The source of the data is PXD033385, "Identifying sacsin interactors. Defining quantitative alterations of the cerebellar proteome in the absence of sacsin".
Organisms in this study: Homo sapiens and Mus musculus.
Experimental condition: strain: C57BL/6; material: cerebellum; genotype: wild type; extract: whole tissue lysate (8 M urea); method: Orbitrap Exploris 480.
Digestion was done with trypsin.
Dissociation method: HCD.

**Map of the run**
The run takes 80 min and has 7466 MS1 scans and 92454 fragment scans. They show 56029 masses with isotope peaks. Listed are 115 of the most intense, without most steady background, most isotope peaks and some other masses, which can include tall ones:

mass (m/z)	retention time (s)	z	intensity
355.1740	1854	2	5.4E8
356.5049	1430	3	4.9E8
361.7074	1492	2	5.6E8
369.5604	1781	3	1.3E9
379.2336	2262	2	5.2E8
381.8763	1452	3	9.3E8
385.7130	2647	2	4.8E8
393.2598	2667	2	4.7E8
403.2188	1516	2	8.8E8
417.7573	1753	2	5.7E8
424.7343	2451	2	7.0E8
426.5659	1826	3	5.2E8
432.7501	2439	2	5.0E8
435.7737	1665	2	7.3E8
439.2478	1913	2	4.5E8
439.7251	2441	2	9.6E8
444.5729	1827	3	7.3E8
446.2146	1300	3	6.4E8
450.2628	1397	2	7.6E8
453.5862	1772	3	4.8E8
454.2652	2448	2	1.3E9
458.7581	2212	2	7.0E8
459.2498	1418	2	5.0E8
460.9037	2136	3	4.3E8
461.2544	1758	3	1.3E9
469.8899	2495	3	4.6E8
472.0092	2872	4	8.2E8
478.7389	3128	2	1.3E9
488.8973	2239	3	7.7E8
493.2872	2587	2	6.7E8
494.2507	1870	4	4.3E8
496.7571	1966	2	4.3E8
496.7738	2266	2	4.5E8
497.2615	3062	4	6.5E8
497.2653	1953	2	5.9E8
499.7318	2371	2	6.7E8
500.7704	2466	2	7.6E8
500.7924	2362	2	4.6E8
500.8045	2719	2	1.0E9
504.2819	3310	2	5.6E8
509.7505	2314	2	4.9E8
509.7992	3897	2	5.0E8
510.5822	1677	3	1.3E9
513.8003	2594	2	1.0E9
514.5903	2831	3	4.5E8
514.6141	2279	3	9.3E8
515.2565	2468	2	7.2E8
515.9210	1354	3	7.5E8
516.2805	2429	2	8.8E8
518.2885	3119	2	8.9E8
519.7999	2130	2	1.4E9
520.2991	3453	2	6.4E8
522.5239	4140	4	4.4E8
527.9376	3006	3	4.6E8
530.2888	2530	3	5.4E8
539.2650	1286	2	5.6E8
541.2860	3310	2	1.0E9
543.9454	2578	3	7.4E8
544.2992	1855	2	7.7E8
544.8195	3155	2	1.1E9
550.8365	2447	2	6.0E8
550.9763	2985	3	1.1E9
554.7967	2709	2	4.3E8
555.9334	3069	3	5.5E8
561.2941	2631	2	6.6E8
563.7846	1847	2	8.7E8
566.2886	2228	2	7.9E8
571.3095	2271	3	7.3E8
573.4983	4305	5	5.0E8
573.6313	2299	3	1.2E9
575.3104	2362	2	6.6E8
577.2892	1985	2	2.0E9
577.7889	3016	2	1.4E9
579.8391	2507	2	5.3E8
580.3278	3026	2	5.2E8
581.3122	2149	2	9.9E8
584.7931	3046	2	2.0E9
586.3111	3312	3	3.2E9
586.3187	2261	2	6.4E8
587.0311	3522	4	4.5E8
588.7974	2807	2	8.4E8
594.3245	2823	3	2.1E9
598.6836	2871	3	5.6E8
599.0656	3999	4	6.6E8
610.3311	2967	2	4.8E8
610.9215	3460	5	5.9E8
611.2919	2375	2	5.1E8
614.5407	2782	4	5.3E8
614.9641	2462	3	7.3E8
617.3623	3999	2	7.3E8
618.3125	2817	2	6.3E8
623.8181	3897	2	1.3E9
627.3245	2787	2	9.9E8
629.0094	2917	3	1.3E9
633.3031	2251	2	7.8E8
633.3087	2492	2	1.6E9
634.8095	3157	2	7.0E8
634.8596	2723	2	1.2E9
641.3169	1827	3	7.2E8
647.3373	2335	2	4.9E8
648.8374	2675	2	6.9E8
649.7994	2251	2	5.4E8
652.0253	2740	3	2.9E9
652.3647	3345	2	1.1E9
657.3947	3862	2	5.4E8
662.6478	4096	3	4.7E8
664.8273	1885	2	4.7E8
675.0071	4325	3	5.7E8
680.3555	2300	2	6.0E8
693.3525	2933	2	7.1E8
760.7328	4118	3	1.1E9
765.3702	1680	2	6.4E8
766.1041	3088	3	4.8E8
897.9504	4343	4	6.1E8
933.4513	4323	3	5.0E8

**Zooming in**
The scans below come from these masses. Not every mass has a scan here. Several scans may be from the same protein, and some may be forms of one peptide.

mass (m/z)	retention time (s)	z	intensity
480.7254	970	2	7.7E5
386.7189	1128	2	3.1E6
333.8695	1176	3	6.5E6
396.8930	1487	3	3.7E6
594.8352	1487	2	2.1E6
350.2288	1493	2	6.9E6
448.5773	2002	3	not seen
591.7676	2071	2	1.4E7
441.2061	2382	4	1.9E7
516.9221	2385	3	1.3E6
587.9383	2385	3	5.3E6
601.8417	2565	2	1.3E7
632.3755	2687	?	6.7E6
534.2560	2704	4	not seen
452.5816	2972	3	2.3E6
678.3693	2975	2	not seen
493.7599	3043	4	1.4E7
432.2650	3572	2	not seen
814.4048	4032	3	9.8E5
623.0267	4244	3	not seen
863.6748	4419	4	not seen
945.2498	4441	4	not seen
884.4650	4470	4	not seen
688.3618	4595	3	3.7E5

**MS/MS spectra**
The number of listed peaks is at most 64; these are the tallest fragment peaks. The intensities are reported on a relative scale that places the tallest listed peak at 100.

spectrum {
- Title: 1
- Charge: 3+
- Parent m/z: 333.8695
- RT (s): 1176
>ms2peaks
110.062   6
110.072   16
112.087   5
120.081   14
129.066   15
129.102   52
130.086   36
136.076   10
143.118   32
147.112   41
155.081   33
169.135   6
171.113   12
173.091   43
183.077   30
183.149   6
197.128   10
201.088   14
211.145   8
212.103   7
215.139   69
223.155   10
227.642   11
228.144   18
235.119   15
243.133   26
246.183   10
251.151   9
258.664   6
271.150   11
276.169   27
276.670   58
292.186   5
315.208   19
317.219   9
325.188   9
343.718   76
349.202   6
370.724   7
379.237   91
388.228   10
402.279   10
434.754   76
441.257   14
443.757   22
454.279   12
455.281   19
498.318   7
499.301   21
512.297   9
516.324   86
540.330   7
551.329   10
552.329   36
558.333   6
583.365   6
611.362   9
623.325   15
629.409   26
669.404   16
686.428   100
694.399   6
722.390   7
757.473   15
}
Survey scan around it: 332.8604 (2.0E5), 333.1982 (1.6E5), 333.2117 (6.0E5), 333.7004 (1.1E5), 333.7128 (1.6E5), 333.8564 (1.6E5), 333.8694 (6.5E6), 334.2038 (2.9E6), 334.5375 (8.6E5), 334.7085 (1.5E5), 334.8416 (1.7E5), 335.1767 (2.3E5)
Peptide: LEAGLNRVK
Match probability: 99%
Peak assignments: 112.087: immonium R-17, 129.066: internal AG, 129.102: y_1-18, 130.086: y_1-17, 143.118: internal GL-28, 147.112: y_1, 171.113: internal GL, 173.091: internal EA-28, 183.077: internal EA-18, 201.088: internal EA, 215.139: a_2, 243.133: b_2, 246.183: y_2, 258.664: y_4^2, 271.150: internal NR, 315.208: y_5^2, 343.718: y_6^2, 370.724: y_7-17^2, 379.237: y_7^2, 402.279: y_3, 434.754: y_8-18^2, 441.257: internal GLNR, 443.757: y_8^2, 499.301: y_4-17, 516.324: y_4, 629.409: y_5, 669.404: y_6-17, 686.428: y_6, 757.473: y_7

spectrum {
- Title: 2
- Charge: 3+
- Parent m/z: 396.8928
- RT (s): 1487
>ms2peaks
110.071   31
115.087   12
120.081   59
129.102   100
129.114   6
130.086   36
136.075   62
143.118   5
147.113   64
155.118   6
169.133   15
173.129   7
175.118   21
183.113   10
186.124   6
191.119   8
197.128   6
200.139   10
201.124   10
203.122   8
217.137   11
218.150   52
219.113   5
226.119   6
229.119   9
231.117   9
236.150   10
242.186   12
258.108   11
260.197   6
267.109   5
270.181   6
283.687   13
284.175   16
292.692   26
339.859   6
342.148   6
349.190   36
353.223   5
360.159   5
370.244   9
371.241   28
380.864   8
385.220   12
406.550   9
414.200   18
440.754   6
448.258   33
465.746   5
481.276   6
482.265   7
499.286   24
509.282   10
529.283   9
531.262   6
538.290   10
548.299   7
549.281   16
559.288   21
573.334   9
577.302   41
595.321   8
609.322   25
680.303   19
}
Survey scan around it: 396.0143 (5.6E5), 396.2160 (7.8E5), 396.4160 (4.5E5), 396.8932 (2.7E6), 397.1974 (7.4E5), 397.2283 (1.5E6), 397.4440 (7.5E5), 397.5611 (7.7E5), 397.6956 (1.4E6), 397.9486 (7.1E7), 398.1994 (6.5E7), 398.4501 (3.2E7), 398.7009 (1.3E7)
Peptide: LKQEIEVMAK
Match probability: 99%
Peak assignments: 129.102: y_1-18, 130.086: y_1-17, 147.113: y_1, 200.139: y_2-18, 201.124: y_2-17, 218.150: y_2, 242.186: b_2, 342.148: internal EVM-18, 349.190: y_3, 360.159: internal EVM, 370.244: b_3, 448.258: y_4, 481.276: b_4-18, 499.286: b_4, 529.283: y_9-18^2, 538.290: y_9^2, 559.288: y_5-18, 577.302: y_5

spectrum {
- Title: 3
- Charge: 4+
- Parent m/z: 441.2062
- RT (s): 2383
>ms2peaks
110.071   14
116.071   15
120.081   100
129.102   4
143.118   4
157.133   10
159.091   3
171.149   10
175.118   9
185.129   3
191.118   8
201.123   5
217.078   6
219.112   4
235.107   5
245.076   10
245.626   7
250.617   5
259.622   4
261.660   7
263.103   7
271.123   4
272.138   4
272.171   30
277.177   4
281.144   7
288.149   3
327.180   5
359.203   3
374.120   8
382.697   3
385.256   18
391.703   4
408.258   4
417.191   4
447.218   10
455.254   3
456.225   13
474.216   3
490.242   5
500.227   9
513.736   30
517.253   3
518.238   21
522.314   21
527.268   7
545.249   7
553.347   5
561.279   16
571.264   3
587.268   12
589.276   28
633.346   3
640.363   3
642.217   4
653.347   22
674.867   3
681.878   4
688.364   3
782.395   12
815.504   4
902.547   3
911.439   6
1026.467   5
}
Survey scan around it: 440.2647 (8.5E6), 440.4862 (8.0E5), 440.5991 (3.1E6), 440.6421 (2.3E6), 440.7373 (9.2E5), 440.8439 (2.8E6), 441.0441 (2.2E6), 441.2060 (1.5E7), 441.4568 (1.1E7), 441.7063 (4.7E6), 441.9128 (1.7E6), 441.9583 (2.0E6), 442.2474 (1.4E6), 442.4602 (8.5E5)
Peptide: MRETAFDEEMHLPR
Match probability: 99%
Peak assignments: 110.071: immonium H, 120.081: immonium F, 175.118: y_1, 191.118: internal AF-28, 219.112: internal AF, 235.107: internal FD-28, 245.076: internal DE, 250.617: b_4-18^2, 259.622: b_4^2, 261.660: y_4^2, 263.103: internal FD, 271.123: b_2-17, 272.171: y_2, 288.149: b_2, 327.180: y_5^2, 374.120: internal DEE, 382.697: y_6-18^2, 385.256: y_3, 391.703: y_6^2, 417.191: b_3, 447.218: y_7-18^2, 456.225: y_7^2, 490.242: a_4, 500.227: b_4-18, 513.736: y_8^2, 518.238: b_4, 522.314: y_4, 561.279: a_5, 571.264: b_5-18, 587.268: y_9^2, 589.276: b_5, 653.347: y_5, 782.395: y_6, 911.439: y_7, 1026.467: y_8

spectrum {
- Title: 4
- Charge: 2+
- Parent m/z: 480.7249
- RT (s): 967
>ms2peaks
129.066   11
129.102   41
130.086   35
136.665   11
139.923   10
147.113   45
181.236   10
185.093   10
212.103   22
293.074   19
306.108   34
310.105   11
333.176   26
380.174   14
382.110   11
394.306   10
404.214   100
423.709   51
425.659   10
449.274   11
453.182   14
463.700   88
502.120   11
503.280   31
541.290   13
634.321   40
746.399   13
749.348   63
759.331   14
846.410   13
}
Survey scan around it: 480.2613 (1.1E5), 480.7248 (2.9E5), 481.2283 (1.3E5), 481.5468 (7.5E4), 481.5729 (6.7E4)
Peptide: NPDMVAGEK
Match probability: 99%
Peak assignments: 129.066: internal AG, 129.102: y_1-18, 130.086: y_1-17, 147.113: y_1, 212.103: b_2, 310.105: b_3-17, 333.176: y_3, 404.214: y_4, 423.709: y_8^2, 503.280: y_5, 634.321: y_6, 749.348: y_7, 846.410: y_8

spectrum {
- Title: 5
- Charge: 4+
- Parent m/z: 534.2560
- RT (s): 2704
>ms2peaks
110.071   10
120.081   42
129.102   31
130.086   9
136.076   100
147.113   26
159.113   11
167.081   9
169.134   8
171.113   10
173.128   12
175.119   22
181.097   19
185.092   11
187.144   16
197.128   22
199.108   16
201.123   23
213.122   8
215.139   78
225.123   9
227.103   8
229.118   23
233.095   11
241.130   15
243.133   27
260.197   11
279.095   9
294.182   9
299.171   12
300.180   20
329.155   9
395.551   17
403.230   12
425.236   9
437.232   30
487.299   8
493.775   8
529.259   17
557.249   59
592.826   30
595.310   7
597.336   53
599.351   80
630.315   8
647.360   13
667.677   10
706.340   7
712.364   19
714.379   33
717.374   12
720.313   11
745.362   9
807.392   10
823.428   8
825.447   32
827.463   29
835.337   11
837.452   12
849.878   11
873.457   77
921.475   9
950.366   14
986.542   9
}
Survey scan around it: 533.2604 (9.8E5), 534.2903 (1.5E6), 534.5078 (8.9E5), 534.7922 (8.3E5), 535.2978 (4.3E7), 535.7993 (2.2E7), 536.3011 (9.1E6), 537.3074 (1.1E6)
Peptide: DRGPMYDDPTLPEGWTRK
Match probability: 99%
Peak assignments: 129.102: y_1-18, 130.086: y_1-17, 136.076: immonium Y, 147.113: y_1, 329.155: b_3, 395.551: y_10^3, 437.232: y_7^2, 493.775: y_8^2, 529.259: a_5, 557.249: b_5, 592.826: y_10^2, 595.310: internal PTLPEG, 647.360: y_5, 720.313: b_6, 835.337: b_7, 873.457: y_7, 950.366: b_8, 986.542: y_8

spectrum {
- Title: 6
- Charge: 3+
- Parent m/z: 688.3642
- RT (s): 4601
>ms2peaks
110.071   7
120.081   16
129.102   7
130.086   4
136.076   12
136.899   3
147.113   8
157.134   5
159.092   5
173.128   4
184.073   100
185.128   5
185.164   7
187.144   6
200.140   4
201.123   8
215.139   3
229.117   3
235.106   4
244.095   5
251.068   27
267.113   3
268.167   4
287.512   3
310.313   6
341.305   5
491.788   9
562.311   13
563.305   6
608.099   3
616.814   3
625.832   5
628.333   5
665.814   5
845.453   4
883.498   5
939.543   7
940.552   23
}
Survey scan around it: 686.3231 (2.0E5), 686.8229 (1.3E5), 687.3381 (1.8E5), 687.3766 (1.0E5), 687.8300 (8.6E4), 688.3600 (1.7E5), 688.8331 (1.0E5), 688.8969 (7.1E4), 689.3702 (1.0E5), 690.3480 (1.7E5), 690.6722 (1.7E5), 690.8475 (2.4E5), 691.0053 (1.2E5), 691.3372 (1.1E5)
Peptide: no reliable match

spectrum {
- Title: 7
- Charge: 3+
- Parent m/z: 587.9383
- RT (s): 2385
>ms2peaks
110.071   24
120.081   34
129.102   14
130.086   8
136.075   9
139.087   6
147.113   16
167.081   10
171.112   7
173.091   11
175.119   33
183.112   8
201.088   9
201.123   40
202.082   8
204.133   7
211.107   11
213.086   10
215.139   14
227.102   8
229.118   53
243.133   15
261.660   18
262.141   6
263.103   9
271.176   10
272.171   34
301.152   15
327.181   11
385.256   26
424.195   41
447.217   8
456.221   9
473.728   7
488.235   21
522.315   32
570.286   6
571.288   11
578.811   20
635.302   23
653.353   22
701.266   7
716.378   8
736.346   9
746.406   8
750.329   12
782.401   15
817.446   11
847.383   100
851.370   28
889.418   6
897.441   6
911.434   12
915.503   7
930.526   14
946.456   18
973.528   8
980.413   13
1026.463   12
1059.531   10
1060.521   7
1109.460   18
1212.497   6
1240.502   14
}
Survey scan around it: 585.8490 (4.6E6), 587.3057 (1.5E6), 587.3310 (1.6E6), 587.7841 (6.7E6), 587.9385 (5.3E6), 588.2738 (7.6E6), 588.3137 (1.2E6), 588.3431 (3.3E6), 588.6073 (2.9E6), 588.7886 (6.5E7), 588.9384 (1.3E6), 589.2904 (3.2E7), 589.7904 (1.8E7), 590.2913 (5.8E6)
Same neutral mass as scan 3, at another charge and at about the same time. Recurring here: that scan's y_4, y_4^2, y_5, y_5^2, y_6, y_7, y_7^2 and y_8.
Peptide: MRETAFDEEMHLPR
Match probability: 99%
Peak assignments: 110.071: immonium H, 120.081: immonium F, 175.119: y_1, 261.660: y_4^2, 272.171: y_2, 327.181: y_5^2, 385.256: y_3, 447.217: y_7-18^2, 456.221: y_7^2, 522.315: y_4, 653.353: y_5, 736.346: b_6, 782.401: y_6, 851.370: b_7, 911.434: y_7, 980.413: b_8, 1026.463: y_8, 1109.460: b_9, 1212.497: a_10, 1240.502: b_10
Probable co-eluting peptide: EVVPDFPEDK, 2+, precursor 587.78. Ions: 147.113: y_1, 229.118: b_2, 262.141: y_2, 488.235: y_4, 635.302: y_5, 750.329: y_6, 847.383: y_7, 946.456: y_8

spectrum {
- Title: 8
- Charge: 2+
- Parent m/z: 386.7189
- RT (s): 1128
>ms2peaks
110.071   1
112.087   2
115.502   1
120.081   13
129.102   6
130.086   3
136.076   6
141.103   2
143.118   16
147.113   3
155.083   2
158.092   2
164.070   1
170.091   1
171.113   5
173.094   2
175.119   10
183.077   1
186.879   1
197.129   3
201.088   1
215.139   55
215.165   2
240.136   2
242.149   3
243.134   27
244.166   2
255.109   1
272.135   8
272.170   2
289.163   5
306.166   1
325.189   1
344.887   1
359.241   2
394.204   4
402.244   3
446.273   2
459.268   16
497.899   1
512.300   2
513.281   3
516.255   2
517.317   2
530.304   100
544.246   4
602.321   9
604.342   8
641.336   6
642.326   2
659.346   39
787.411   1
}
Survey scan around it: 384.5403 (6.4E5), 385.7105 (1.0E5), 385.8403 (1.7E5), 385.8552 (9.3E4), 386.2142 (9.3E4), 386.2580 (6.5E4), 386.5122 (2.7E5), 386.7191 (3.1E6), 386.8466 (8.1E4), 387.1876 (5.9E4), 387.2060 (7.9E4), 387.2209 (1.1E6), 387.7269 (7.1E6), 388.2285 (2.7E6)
Relative to scan 1, this peptide measures about 227.16 Da lighter. Shared peaks include scan 1's b_2. Shifted by that mass: that scan's y_3 to 175.119 (y_1 here), y_4 to 289.163 (y_2 here), y_5 to 402.244 (y_3 here), y_6 to 459.268 (y_4 here), y_7 to 530.304 (y_5 here).
Peptide: LEAGLNR
Match probability: 99%
Peak assignments: 112.087: immonium R-17, 143.118: internal GL-28, 158.092: y_1-17, 171.113: internal GL, 173.094: internal EA-28, 175.119: y_1, 183.077: internal EA-18, 201.088: internal EA, 215.139: a_2, 242.149: internal AGL, 243.134: b_2, 272.135: y_2-17, 289.163: y_2, 402.244: y_3, 459.268: y_4, 513.281: y_5-17, 530.304: y_5, 641.336: y_6-18, 642.326: y_6-17, 659.346: y_6

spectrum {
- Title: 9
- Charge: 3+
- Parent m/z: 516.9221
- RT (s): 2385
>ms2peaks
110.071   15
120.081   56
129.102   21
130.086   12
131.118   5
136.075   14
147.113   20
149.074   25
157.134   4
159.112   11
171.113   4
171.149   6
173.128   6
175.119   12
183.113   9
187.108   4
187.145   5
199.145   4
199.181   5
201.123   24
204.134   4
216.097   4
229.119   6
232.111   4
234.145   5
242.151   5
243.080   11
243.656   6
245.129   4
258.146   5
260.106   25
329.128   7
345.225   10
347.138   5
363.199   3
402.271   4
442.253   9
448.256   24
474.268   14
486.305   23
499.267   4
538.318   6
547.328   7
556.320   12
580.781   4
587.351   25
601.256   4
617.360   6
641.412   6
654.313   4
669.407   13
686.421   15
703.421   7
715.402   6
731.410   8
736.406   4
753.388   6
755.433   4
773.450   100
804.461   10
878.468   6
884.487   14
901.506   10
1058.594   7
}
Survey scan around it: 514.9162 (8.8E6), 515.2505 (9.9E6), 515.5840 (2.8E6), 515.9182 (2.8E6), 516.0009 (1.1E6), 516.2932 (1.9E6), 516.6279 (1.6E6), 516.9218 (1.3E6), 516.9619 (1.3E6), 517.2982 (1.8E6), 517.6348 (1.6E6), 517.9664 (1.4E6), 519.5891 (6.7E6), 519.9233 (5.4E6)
Peptide: IQFGNGFSHSDALR
Match probability: 90%
Peak assignments: 110.071: immonium H, 120.081: immonium F, 175.119: y_1, 242.151: b_2, 474.268: y_4, 580.781: y_11^2, 654.313: y_12^2
Probable co-eluting peptide: GRQLTIFNSQAAIK, 3+, precursor 516.30. Ions: 147.113: y_1, 402.271: y_4, 556.320: b_5, 617.360: y_6, 669.407: b_6, 731.410: y_7

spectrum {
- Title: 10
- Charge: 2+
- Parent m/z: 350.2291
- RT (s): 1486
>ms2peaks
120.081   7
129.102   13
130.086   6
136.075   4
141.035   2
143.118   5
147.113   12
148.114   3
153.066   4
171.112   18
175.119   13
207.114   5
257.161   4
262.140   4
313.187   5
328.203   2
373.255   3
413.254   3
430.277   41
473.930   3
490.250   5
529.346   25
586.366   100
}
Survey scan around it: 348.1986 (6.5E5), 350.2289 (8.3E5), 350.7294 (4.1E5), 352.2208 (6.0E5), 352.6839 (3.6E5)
Peptide: IGVGVVR
Match probability: 90%
Peak assignments: 143.118: a_2, 171.112: b_2, 175.119: y_1, 257.161: y_2-17, 313.187: internal GVGV, 373.255: y_3, 413.254: y_4-17, 430.277: y_4, 529.346: y_5, 586.366: y_6

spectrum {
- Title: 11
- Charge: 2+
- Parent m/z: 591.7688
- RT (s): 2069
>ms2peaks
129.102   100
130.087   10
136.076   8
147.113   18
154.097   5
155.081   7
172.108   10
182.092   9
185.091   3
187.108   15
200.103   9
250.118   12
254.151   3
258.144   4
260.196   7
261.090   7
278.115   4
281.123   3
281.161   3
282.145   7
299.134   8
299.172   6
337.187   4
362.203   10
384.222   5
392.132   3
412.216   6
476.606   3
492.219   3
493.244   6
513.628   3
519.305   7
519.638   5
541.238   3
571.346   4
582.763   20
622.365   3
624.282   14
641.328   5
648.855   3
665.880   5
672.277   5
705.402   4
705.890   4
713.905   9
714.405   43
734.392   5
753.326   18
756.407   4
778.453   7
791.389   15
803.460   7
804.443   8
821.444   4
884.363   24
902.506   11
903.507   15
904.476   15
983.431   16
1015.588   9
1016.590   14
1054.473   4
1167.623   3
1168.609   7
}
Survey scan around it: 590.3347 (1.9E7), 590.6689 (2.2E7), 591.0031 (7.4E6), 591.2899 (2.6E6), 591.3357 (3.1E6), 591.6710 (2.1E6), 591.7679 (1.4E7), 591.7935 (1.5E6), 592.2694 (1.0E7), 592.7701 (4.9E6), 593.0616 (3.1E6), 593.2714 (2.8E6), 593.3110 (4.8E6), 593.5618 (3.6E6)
Peptide: QAVMEMMSQK
Match probability: 99%
Peak assignments: 129.102: y_1-18, 130.087: y_1-17, 147.113: y_1, 172.108: a_2, 182.092: b_2-18, 200.103: b_2, 258.144: y_2-17, 281.161: b_3-18, 282.145: b_3-17, 299.172: b_3, 362.203: y_3, 392.132: internal MEM, 492.219: y_8^2, 493.244: y_4, 541.238: b_5-18, 582.763: prec-18^2, 624.282: y_5, 672.277: b_6-18, 753.326: y_6, 884.363: y_7, 983.431: y_8, 1054.473: y_9

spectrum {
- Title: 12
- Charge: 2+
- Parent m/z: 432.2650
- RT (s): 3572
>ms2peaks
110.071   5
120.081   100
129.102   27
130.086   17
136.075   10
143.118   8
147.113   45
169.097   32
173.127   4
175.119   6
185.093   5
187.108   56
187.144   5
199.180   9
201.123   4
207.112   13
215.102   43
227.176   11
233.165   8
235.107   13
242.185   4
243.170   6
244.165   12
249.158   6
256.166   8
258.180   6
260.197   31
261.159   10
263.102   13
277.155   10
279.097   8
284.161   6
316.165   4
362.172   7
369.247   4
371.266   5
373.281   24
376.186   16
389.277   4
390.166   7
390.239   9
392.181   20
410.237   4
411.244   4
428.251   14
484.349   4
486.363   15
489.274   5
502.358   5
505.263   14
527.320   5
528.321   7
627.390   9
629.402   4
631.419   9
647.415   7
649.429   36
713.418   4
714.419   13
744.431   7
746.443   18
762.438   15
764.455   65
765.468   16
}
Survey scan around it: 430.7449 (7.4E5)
Peptide: VDYIIIK
Match probability: 99%
Peak assignments: 129.102: y_1-18, 130.086: y_1-17, 136.075: immonium Y, 147.113: y_1, 187.108: a_2, 215.102: b_2, 242.185: y_2-18, 243.170: y_2-17, 260.197: y_2, 373.281: y_3, 390.239: internal YII, 392.181: internal DYI, 486.363: y_4, 505.263: internal DYII, 649.429: y_5, 746.443: y_6-18, 764.455: y_6

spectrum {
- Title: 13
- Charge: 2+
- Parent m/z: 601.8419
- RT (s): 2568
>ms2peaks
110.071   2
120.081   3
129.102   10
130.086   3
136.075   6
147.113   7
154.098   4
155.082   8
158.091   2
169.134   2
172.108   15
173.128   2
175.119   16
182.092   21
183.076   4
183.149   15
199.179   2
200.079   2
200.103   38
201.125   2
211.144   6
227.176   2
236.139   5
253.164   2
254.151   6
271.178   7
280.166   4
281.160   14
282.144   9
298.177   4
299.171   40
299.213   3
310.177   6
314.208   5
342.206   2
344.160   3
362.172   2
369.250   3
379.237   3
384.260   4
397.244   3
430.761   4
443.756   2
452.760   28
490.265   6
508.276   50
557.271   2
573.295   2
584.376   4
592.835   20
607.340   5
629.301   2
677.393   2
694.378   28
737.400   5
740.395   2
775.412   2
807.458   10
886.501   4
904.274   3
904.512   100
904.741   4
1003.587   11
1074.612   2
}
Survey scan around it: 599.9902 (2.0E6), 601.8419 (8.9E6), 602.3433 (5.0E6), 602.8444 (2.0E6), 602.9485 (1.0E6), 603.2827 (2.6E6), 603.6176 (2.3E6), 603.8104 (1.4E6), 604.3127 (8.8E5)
Peptide: QAVPISVPTYK
Match probability: 99%
Peak assignments: 129.102: y_1-18, 130.086: y_1-17, 136.075: immonium Y, 147.113: y_1, 172.108: a_2, 173.128: internal IS-28, 182.092: b_2-18, 183.076: b_2-17, 183.149: internal PI-28, 200.103: b_2, 201.125: internal IS, 211.144: internal PI, 271.178: a_3, 280.166: internal PIS-18, 281.160: b_3-18, 282.144: b_3-17, 298.177: internal PIS, 299.171: b_3, 310.177: y_2, 344.160: internal PTY-18, 362.172: internal PTY, 397.244: internal VPIS, 443.756: y_8-18^2, 452.760: y_8^2, 490.265: y_4-18, 508.276: y_4, 592.835: prec-18^2, 607.340: y_5, 677.393: b_7-18, 694.378: y_6, 807.458: y_7, 886.501: y_8-18, 904.512: y_8, 1003.587: y_9, 1074.612: y_10

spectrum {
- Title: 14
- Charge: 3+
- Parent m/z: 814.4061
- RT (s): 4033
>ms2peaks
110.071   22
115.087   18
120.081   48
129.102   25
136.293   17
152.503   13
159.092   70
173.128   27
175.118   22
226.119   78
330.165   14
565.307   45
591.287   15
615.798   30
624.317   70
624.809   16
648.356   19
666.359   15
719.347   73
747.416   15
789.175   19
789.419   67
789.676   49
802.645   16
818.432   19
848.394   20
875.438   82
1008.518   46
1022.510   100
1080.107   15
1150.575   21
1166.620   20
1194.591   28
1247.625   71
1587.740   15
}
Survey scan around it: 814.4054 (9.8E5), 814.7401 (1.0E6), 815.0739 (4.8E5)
Peptide: TNHLVTVEGGWPQFGVGAEICAR
Match probability: 99%
Peak assignments: 110.071: immonium H, 120.081: immonium F, 159.092: immonium W, 175.118: y_1, 226.119: internal PQ, 330.165: internal TVE, 565.307: b_5, 591.287: y_5, 615.798: y_12-17^2, 624.317: y_12^2, 648.356: b_6-18, 666.359: b_6, 719.347: y_7, 747.416: b_7-18, 818.432: y_8, 875.438: y_9, 1008.518: b_10, 1022.510: y_10, 1150.575: y_11, 1194.591: b_11, 1247.625: y_12

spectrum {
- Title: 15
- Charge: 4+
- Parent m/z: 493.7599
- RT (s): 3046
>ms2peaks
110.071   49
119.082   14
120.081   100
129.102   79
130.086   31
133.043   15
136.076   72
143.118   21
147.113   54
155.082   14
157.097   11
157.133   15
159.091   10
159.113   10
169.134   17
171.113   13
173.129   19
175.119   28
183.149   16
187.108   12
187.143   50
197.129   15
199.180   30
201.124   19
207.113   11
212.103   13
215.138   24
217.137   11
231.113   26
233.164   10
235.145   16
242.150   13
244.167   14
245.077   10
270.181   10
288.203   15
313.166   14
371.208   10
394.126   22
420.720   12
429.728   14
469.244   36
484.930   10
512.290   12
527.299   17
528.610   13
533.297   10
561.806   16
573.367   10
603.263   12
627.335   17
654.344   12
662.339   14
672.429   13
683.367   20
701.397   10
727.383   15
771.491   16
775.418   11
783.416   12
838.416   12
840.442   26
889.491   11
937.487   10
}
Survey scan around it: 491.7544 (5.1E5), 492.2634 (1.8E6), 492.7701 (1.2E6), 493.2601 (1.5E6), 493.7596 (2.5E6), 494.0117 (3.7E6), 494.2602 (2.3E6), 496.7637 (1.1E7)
Peptide: QFLMSDKPLHLEASLDK
Match probability: 98%
Peak assignments: 110.071: immonium H, 120.081: immonium F, 129.102: y_1-18, 130.086: y_1-17, 147.113: y_1, 371.208: b_3-18, 484.930: y_13^3, 528.610: y_14^3, 533.297: y_5, 561.806: y_10^2, 662.339: y_6, 683.367: y_12^2, 775.418: y_7, 783.416: y_14-18^2, 840.442: y_15-17^2

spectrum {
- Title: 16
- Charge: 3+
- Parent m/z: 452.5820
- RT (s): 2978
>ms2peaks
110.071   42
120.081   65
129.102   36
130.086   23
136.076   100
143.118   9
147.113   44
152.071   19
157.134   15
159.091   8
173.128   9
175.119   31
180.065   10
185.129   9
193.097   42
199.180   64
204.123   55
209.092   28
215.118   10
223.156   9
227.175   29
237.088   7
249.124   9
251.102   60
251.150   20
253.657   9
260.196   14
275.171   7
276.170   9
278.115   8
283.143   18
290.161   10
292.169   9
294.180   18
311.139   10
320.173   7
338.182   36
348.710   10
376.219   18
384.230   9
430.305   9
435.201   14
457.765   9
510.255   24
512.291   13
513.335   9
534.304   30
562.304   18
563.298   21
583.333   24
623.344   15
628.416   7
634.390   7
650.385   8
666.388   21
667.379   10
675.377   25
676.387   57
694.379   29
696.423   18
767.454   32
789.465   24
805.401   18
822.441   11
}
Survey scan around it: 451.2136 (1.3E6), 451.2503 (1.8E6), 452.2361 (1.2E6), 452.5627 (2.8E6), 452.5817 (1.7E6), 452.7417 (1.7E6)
Peptide: HISPVQALSEFK
Match probability: 99%
Peak assignments: 110.071: immonium H, 120.081: immonium F, 129.102: y_1-18, 130.086: y_1-17, 147.113: y_1, 223.156: a_2, 251.150: b_2, 276.170: y_2-18, 294.180: y_2, 320.173: b_3-18, 338.182: b_3, 510.255: y_4, 534.304: b_5, 623.344: y_5, 694.379: y_6, 805.401: y_7-17, 822.441: y_7

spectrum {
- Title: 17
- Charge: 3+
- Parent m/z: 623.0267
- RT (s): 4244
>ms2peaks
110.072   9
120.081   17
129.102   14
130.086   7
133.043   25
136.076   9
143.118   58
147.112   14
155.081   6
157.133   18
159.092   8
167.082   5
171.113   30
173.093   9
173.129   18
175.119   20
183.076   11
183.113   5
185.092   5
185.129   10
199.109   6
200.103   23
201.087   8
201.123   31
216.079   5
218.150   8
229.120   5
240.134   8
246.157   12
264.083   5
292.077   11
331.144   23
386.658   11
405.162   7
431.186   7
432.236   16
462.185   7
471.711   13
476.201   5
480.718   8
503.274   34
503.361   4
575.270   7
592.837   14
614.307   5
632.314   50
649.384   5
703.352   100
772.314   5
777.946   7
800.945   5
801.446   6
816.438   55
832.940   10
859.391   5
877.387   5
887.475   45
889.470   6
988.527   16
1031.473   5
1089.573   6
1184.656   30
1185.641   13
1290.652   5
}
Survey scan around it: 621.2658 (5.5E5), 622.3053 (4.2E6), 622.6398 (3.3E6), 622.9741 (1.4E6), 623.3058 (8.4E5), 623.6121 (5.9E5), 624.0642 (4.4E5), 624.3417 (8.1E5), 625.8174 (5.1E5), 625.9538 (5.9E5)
Peptide: AQIGTVLPSLIDRLGDAK
Match probability: 90%
Peak assignments: 129.102: y_1-18, 130.086: y_1-17, 147.112: y_1, 183.076: b_2-17, 200.103: b_2, 201.123: y_2-17, 218.150: y_2, 503.274: y_5, 592.837: y_11^2, 649.384: y_12^2, 777.946: y_15^2, 1184.656: y_11
Probable co-eluting peptide: AVC(+57.02)MLSNTTAIAEAWAR, 3+, precursor 622.31. Ions: 171.113: b_2, 175.119: y_1, 246.157: y_2, 331.144: b_3, 432.236: y_3, 462.185: b_4, 575.270: b_5, 632.314: y_5, 703.352: y_6, 816.438: y_7, 877.387: b_8, 887.475: y_8, 988.527: y_9, 1089.573: y_10

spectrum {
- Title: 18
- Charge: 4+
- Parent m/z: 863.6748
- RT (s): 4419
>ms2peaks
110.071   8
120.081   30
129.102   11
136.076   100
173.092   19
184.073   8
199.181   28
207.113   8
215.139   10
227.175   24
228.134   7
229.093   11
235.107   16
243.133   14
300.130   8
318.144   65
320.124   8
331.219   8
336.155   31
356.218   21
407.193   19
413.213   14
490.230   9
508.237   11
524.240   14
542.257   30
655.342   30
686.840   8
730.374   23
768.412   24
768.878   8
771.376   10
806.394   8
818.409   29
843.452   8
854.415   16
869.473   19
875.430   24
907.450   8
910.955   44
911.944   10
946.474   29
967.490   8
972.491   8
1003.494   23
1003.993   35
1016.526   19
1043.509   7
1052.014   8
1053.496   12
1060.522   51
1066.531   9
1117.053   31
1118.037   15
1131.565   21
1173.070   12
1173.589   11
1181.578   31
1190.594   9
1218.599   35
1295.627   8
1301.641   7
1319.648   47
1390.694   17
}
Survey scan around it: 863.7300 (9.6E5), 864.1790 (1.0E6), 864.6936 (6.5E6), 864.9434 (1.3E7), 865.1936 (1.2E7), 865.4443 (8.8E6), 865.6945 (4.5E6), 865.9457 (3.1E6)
Peptide: SAIRDNNPVVM(+15.99)LENELMYGVAFELPAEAQSK
Match probability: 45%
Also possible: SAIRDNNPVVMLENELM(+15.99)YGVAFELPAEAQSK (15%); none of these (40%)
Same sequence; the site is what is uncertain.
Peak assignments for the leading candidate: 120.081: immonium F, 129.102: y_1-18, 136.076: immonium Y, 173.092: y_3-17^2, 228.134: internal GVA, 730.374: y_7, 771.376: b_7, 843.452: y_8, 967.490: b_9, 972.491: y_9, 1053.496: b_18^2, 1173.589: y_11-17, 1190.594: y_11

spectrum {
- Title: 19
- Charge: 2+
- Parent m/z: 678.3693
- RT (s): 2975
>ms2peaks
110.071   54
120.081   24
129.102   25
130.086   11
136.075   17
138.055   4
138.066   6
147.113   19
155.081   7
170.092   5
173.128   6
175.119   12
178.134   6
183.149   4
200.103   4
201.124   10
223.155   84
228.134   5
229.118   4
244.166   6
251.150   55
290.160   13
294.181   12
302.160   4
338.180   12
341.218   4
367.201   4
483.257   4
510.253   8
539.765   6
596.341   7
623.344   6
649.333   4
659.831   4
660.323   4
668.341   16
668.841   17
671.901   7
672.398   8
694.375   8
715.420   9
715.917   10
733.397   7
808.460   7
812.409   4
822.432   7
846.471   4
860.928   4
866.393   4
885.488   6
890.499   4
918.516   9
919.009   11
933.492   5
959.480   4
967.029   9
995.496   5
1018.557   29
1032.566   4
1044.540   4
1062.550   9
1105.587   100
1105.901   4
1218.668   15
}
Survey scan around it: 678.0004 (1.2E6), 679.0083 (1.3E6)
The same neutral mass as scan 16, at another charge and at about the same time. Recurring here: that scan's b_2, b_3, y_1, y_2, y_4, y_5, y_6 and y_7.
Peptide: HISPVQALSEFK
Match probability: 99%
Peak assignments: 110.071: immonium H, 120.081: immonium F, 129.102: y_1-18, 130.086: y_1-17, 147.113: y_1, 173.128: internal IS-28, 200.103: internal QA, 201.124: internal IS, 223.155: a_2, 228.134: internal VQ, 251.150: b_2, 294.181: y_2, 338.180: b_3, 367.201: b_7^2, 510.253: y_4, 596.341: internal PVQALS, 623.344: y_5, 694.375: y_6, 733.397: b_7, 822.432: y_7, 846.471: b_8, 1018.557: y_9, 1044.540: b_10-18, 1062.550: b_10, 1105.587: y_10, 1218.668: y_11

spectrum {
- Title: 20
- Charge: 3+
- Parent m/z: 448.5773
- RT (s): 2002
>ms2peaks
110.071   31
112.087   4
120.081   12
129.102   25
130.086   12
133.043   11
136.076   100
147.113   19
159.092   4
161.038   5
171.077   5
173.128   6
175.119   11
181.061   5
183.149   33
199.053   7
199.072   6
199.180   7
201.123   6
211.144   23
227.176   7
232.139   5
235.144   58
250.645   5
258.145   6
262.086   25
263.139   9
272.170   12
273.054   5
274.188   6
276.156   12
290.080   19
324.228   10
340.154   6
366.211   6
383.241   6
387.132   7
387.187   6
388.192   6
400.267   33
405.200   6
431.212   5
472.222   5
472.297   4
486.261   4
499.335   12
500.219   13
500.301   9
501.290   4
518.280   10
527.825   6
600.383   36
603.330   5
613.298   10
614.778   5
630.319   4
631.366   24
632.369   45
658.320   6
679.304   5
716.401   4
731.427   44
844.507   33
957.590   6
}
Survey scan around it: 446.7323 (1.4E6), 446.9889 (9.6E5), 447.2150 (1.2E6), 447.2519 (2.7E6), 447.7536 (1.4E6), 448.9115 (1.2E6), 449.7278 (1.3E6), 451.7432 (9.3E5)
Peptide: C(+57.02)EPIIMTVPRK
Match probability: 99%
Peak assignments: 112.087: immonium R-17, 129.102: y_1-18, 130.086: y_1-17, 133.043: a_1, 147.113: y_1, 262.086: a_2, 290.080: b_2, 324.228: internal PII, 366.211: y_6^2, 383.241: y_3-17, 387.132: b_3, 400.267: y_3, 472.222: a_4, 499.335: y_4, 500.219: b_4, 527.825: y_9^2, 600.383: y_5, 613.298: b_5, 731.427: y_6, 844.507: y_7, 957.590: y_8

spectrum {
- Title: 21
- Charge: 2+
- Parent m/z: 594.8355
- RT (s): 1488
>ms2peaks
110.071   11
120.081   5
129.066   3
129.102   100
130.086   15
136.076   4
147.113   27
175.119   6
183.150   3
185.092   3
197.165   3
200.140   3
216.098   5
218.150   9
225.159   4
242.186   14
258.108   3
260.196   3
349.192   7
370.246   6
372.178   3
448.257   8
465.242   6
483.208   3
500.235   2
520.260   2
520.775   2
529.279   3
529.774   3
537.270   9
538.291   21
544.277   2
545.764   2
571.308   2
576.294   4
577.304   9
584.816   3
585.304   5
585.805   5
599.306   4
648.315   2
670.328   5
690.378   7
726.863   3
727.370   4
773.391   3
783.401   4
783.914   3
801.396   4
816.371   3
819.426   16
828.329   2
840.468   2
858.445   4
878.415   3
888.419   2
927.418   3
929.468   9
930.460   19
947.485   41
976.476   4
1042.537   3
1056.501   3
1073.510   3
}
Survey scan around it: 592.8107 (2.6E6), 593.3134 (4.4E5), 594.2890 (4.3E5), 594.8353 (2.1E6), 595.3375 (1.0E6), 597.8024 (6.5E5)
Same neutral mass as scan 2, at another charge and at about the same time. Shared peaks include that scan's b_2, b_3, y_1, y_2, y_3, y_4, y_5 and y_9^2.
Peptide: LKQEIEVMAK
Match probability: 99%
Peak assignments: 129.102: y_1-18, 130.086: y_1-17, 147.113: y_1, 200.140: y_2-18, 218.150: y_2, 225.159: b_2-17, 242.186: b_2, 258.108: internal QE, 349.192: y_3, 370.246: b_3, 372.178: internal EIE, 448.257: y_4, 465.242: y_8-18^2, 500.235: internal QEIE, 529.279: y_9-18^2, 529.774: y_9-17^2, 538.291: y_9^2, 577.304: y_5, 690.378: y_6, 819.426: y_7, 840.468: b_7, 929.468: y_8-18, 930.460: y_8-17, 947.485: y_8

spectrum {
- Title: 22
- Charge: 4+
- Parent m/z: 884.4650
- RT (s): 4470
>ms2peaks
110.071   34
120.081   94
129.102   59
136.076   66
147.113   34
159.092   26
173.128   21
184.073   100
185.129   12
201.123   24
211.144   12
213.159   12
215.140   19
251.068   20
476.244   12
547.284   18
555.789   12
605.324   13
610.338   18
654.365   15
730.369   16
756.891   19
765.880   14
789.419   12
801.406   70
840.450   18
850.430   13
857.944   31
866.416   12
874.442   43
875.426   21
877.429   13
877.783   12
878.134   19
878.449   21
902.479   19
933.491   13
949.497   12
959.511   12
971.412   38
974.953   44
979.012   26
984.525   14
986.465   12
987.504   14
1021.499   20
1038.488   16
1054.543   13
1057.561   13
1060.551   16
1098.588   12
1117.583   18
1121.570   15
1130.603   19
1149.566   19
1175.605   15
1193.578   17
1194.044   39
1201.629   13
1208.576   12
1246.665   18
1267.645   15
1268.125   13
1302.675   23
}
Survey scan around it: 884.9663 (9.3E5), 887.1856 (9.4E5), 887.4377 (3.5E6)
Peptide: TTSHGRVGATAAVYSAAILEYLTAEVLELAGNASK
Match probability: 99%
Peak assignments: 110.071: immonium H, 129.102: y_1-18, 136.076: immonium Y, 147.113: y_1, 476.244: y_5, 547.284: y_6, 555.789: b_12^2, 605.324: b_13^2, 730.369: b_15^2, 756.891: b_16-18^2, 765.880: b_16^2, 789.419: y_8, 801.406: b_17^2, 850.430: b_9-17, 857.944: b_18^2, 878.449: b_26^3, 902.479: y_9, 979.012: b_20^2, 984.525: y_10-17, 1021.499: b_11-18, 1060.551: b_21^2, 1130.603: y_11, 1201.629: y_12, 1267.645: b_25^2, 1302.675: y_13

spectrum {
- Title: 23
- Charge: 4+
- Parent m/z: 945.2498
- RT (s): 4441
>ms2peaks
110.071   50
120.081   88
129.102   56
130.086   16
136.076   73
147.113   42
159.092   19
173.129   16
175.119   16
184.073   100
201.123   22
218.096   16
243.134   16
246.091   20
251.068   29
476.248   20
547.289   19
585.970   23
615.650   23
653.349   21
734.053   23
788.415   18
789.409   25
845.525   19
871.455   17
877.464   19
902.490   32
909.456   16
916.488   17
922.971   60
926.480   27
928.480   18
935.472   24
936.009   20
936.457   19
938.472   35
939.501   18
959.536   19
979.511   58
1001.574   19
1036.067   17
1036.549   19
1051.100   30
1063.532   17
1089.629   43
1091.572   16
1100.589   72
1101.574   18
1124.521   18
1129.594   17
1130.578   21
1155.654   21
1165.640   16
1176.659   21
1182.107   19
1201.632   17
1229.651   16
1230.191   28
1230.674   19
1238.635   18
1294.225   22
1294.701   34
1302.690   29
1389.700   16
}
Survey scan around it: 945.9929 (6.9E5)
Relative to scan 22, this peptide measures about 243.14 Da heavier. Recurring here: that scan's y_1, y_5, y_6, y_8, y_9, y_12 and y_13. Shifted by that mass, divided by the ion's charge: that scan's b_17^2 to 922.971 (b_19^2 here), b_18^2 to 979.511 (b_20^2 here), b_20^2 to 1100.589 (b_22^2 here), b_21^2 to 1182.107 (b_23^2 here).
Peptide: SRTTSHGRVGATAAVYSAAILEYLTAEVLELAGNASK
Match probability: 90%
Peak assignments: 110.071: immonium H, 129.102: y_1-18, 130.086: y_1-17, 136.076: immonium Y, 147.113: y_1, 243.134: internal LE, 476.248: y_5, 547.289: y_6, 615.650: b_19^3, 653.349: b_20^3, 734.053: b_22^3, 788.415: b_23^3, 789.409: y_8, 902.490: y_9, 922.971: b_19^2, 926.480: b_27^3, 979.511: b_20^2, 1001.574: y_10, 1036.067: b_21^2, 1091.572: b_22-18^2, 1100.589: b_22^2, 1101.574: b_32^3, 1182.107: b_23^2, 1201.632: y_12, 1229.651: b_24-18^2, 1238.635: b_24^2, 1302.690: y_13

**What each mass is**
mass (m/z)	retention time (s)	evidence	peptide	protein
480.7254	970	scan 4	NPDMVAGEK	Eif2s2
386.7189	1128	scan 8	LEAGLNR	Gng5
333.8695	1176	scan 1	LEAGLNRVK	Gng5
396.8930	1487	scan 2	LKQEIEVMAK	Zmpste24
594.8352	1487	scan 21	LKQEIEVMAK	Zmpste24
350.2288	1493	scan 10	IGVGVVR	Osgep
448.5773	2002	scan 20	C(+57.02)EPIIMTVPRK	Coro1c (or a close relative)
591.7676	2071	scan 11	QAVMEMMSQK	Pfdn5
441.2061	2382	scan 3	MRETAFDEEMHLPR	Gprc5b
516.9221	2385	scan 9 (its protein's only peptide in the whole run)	IQFGNGFSHSDALR	Calcrl (rests on one peptide)
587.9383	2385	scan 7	MRETAFDEEMHLPR	Gprc5b
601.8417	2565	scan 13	QAVPISVPTYK	Snx27
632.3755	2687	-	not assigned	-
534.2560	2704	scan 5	DRGPMYDDPTLPEGWTRK	Mecp2
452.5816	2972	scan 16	HISPVQALSEFK	Ctnna2
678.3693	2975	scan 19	HISPVQALSEFK	Ctnna2
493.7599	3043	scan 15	QFLMSDKPLHLEASLDK	Arrb1
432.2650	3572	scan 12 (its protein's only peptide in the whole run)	VDYIIIK	GPCPD1 (rests on one peptide)
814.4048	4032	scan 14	TNHLVTVEGGWPQFGVGAEICAR	Pdhb
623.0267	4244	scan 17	AQIGTVLPSLIDRLGDAK	Clasp1
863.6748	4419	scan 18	SAIRDNNPVVM(+15.99)LENELMYGVAFELPAEAQSK (only a guess)	Pdhb, if the peptide is right
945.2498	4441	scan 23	SRTTSHGRVGATAAVYSAAILEYLTAEVLELAGNASK	H2az1
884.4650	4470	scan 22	TTSHGRVGATAAVYSAAILEYLTAEVLELAGNASK	H2az1 (or a close relative)
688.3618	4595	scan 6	not assigned	-

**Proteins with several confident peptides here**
- Scans 1 and 8: 2 peptides of Guanine nucleotide-binding protein G(I)/G(S)/G(O) subunit gamma-5 (Gng5, Q80SZ7). These scans cover residues 19-27 of its 68 residues.
- Scans 22 and 23: 2 peptides of Histone H2A.Z (H2az1, P0C0S6). These scans cover residues 39-75 of its 128 residues. 1 of the peptides could also come from a close relative.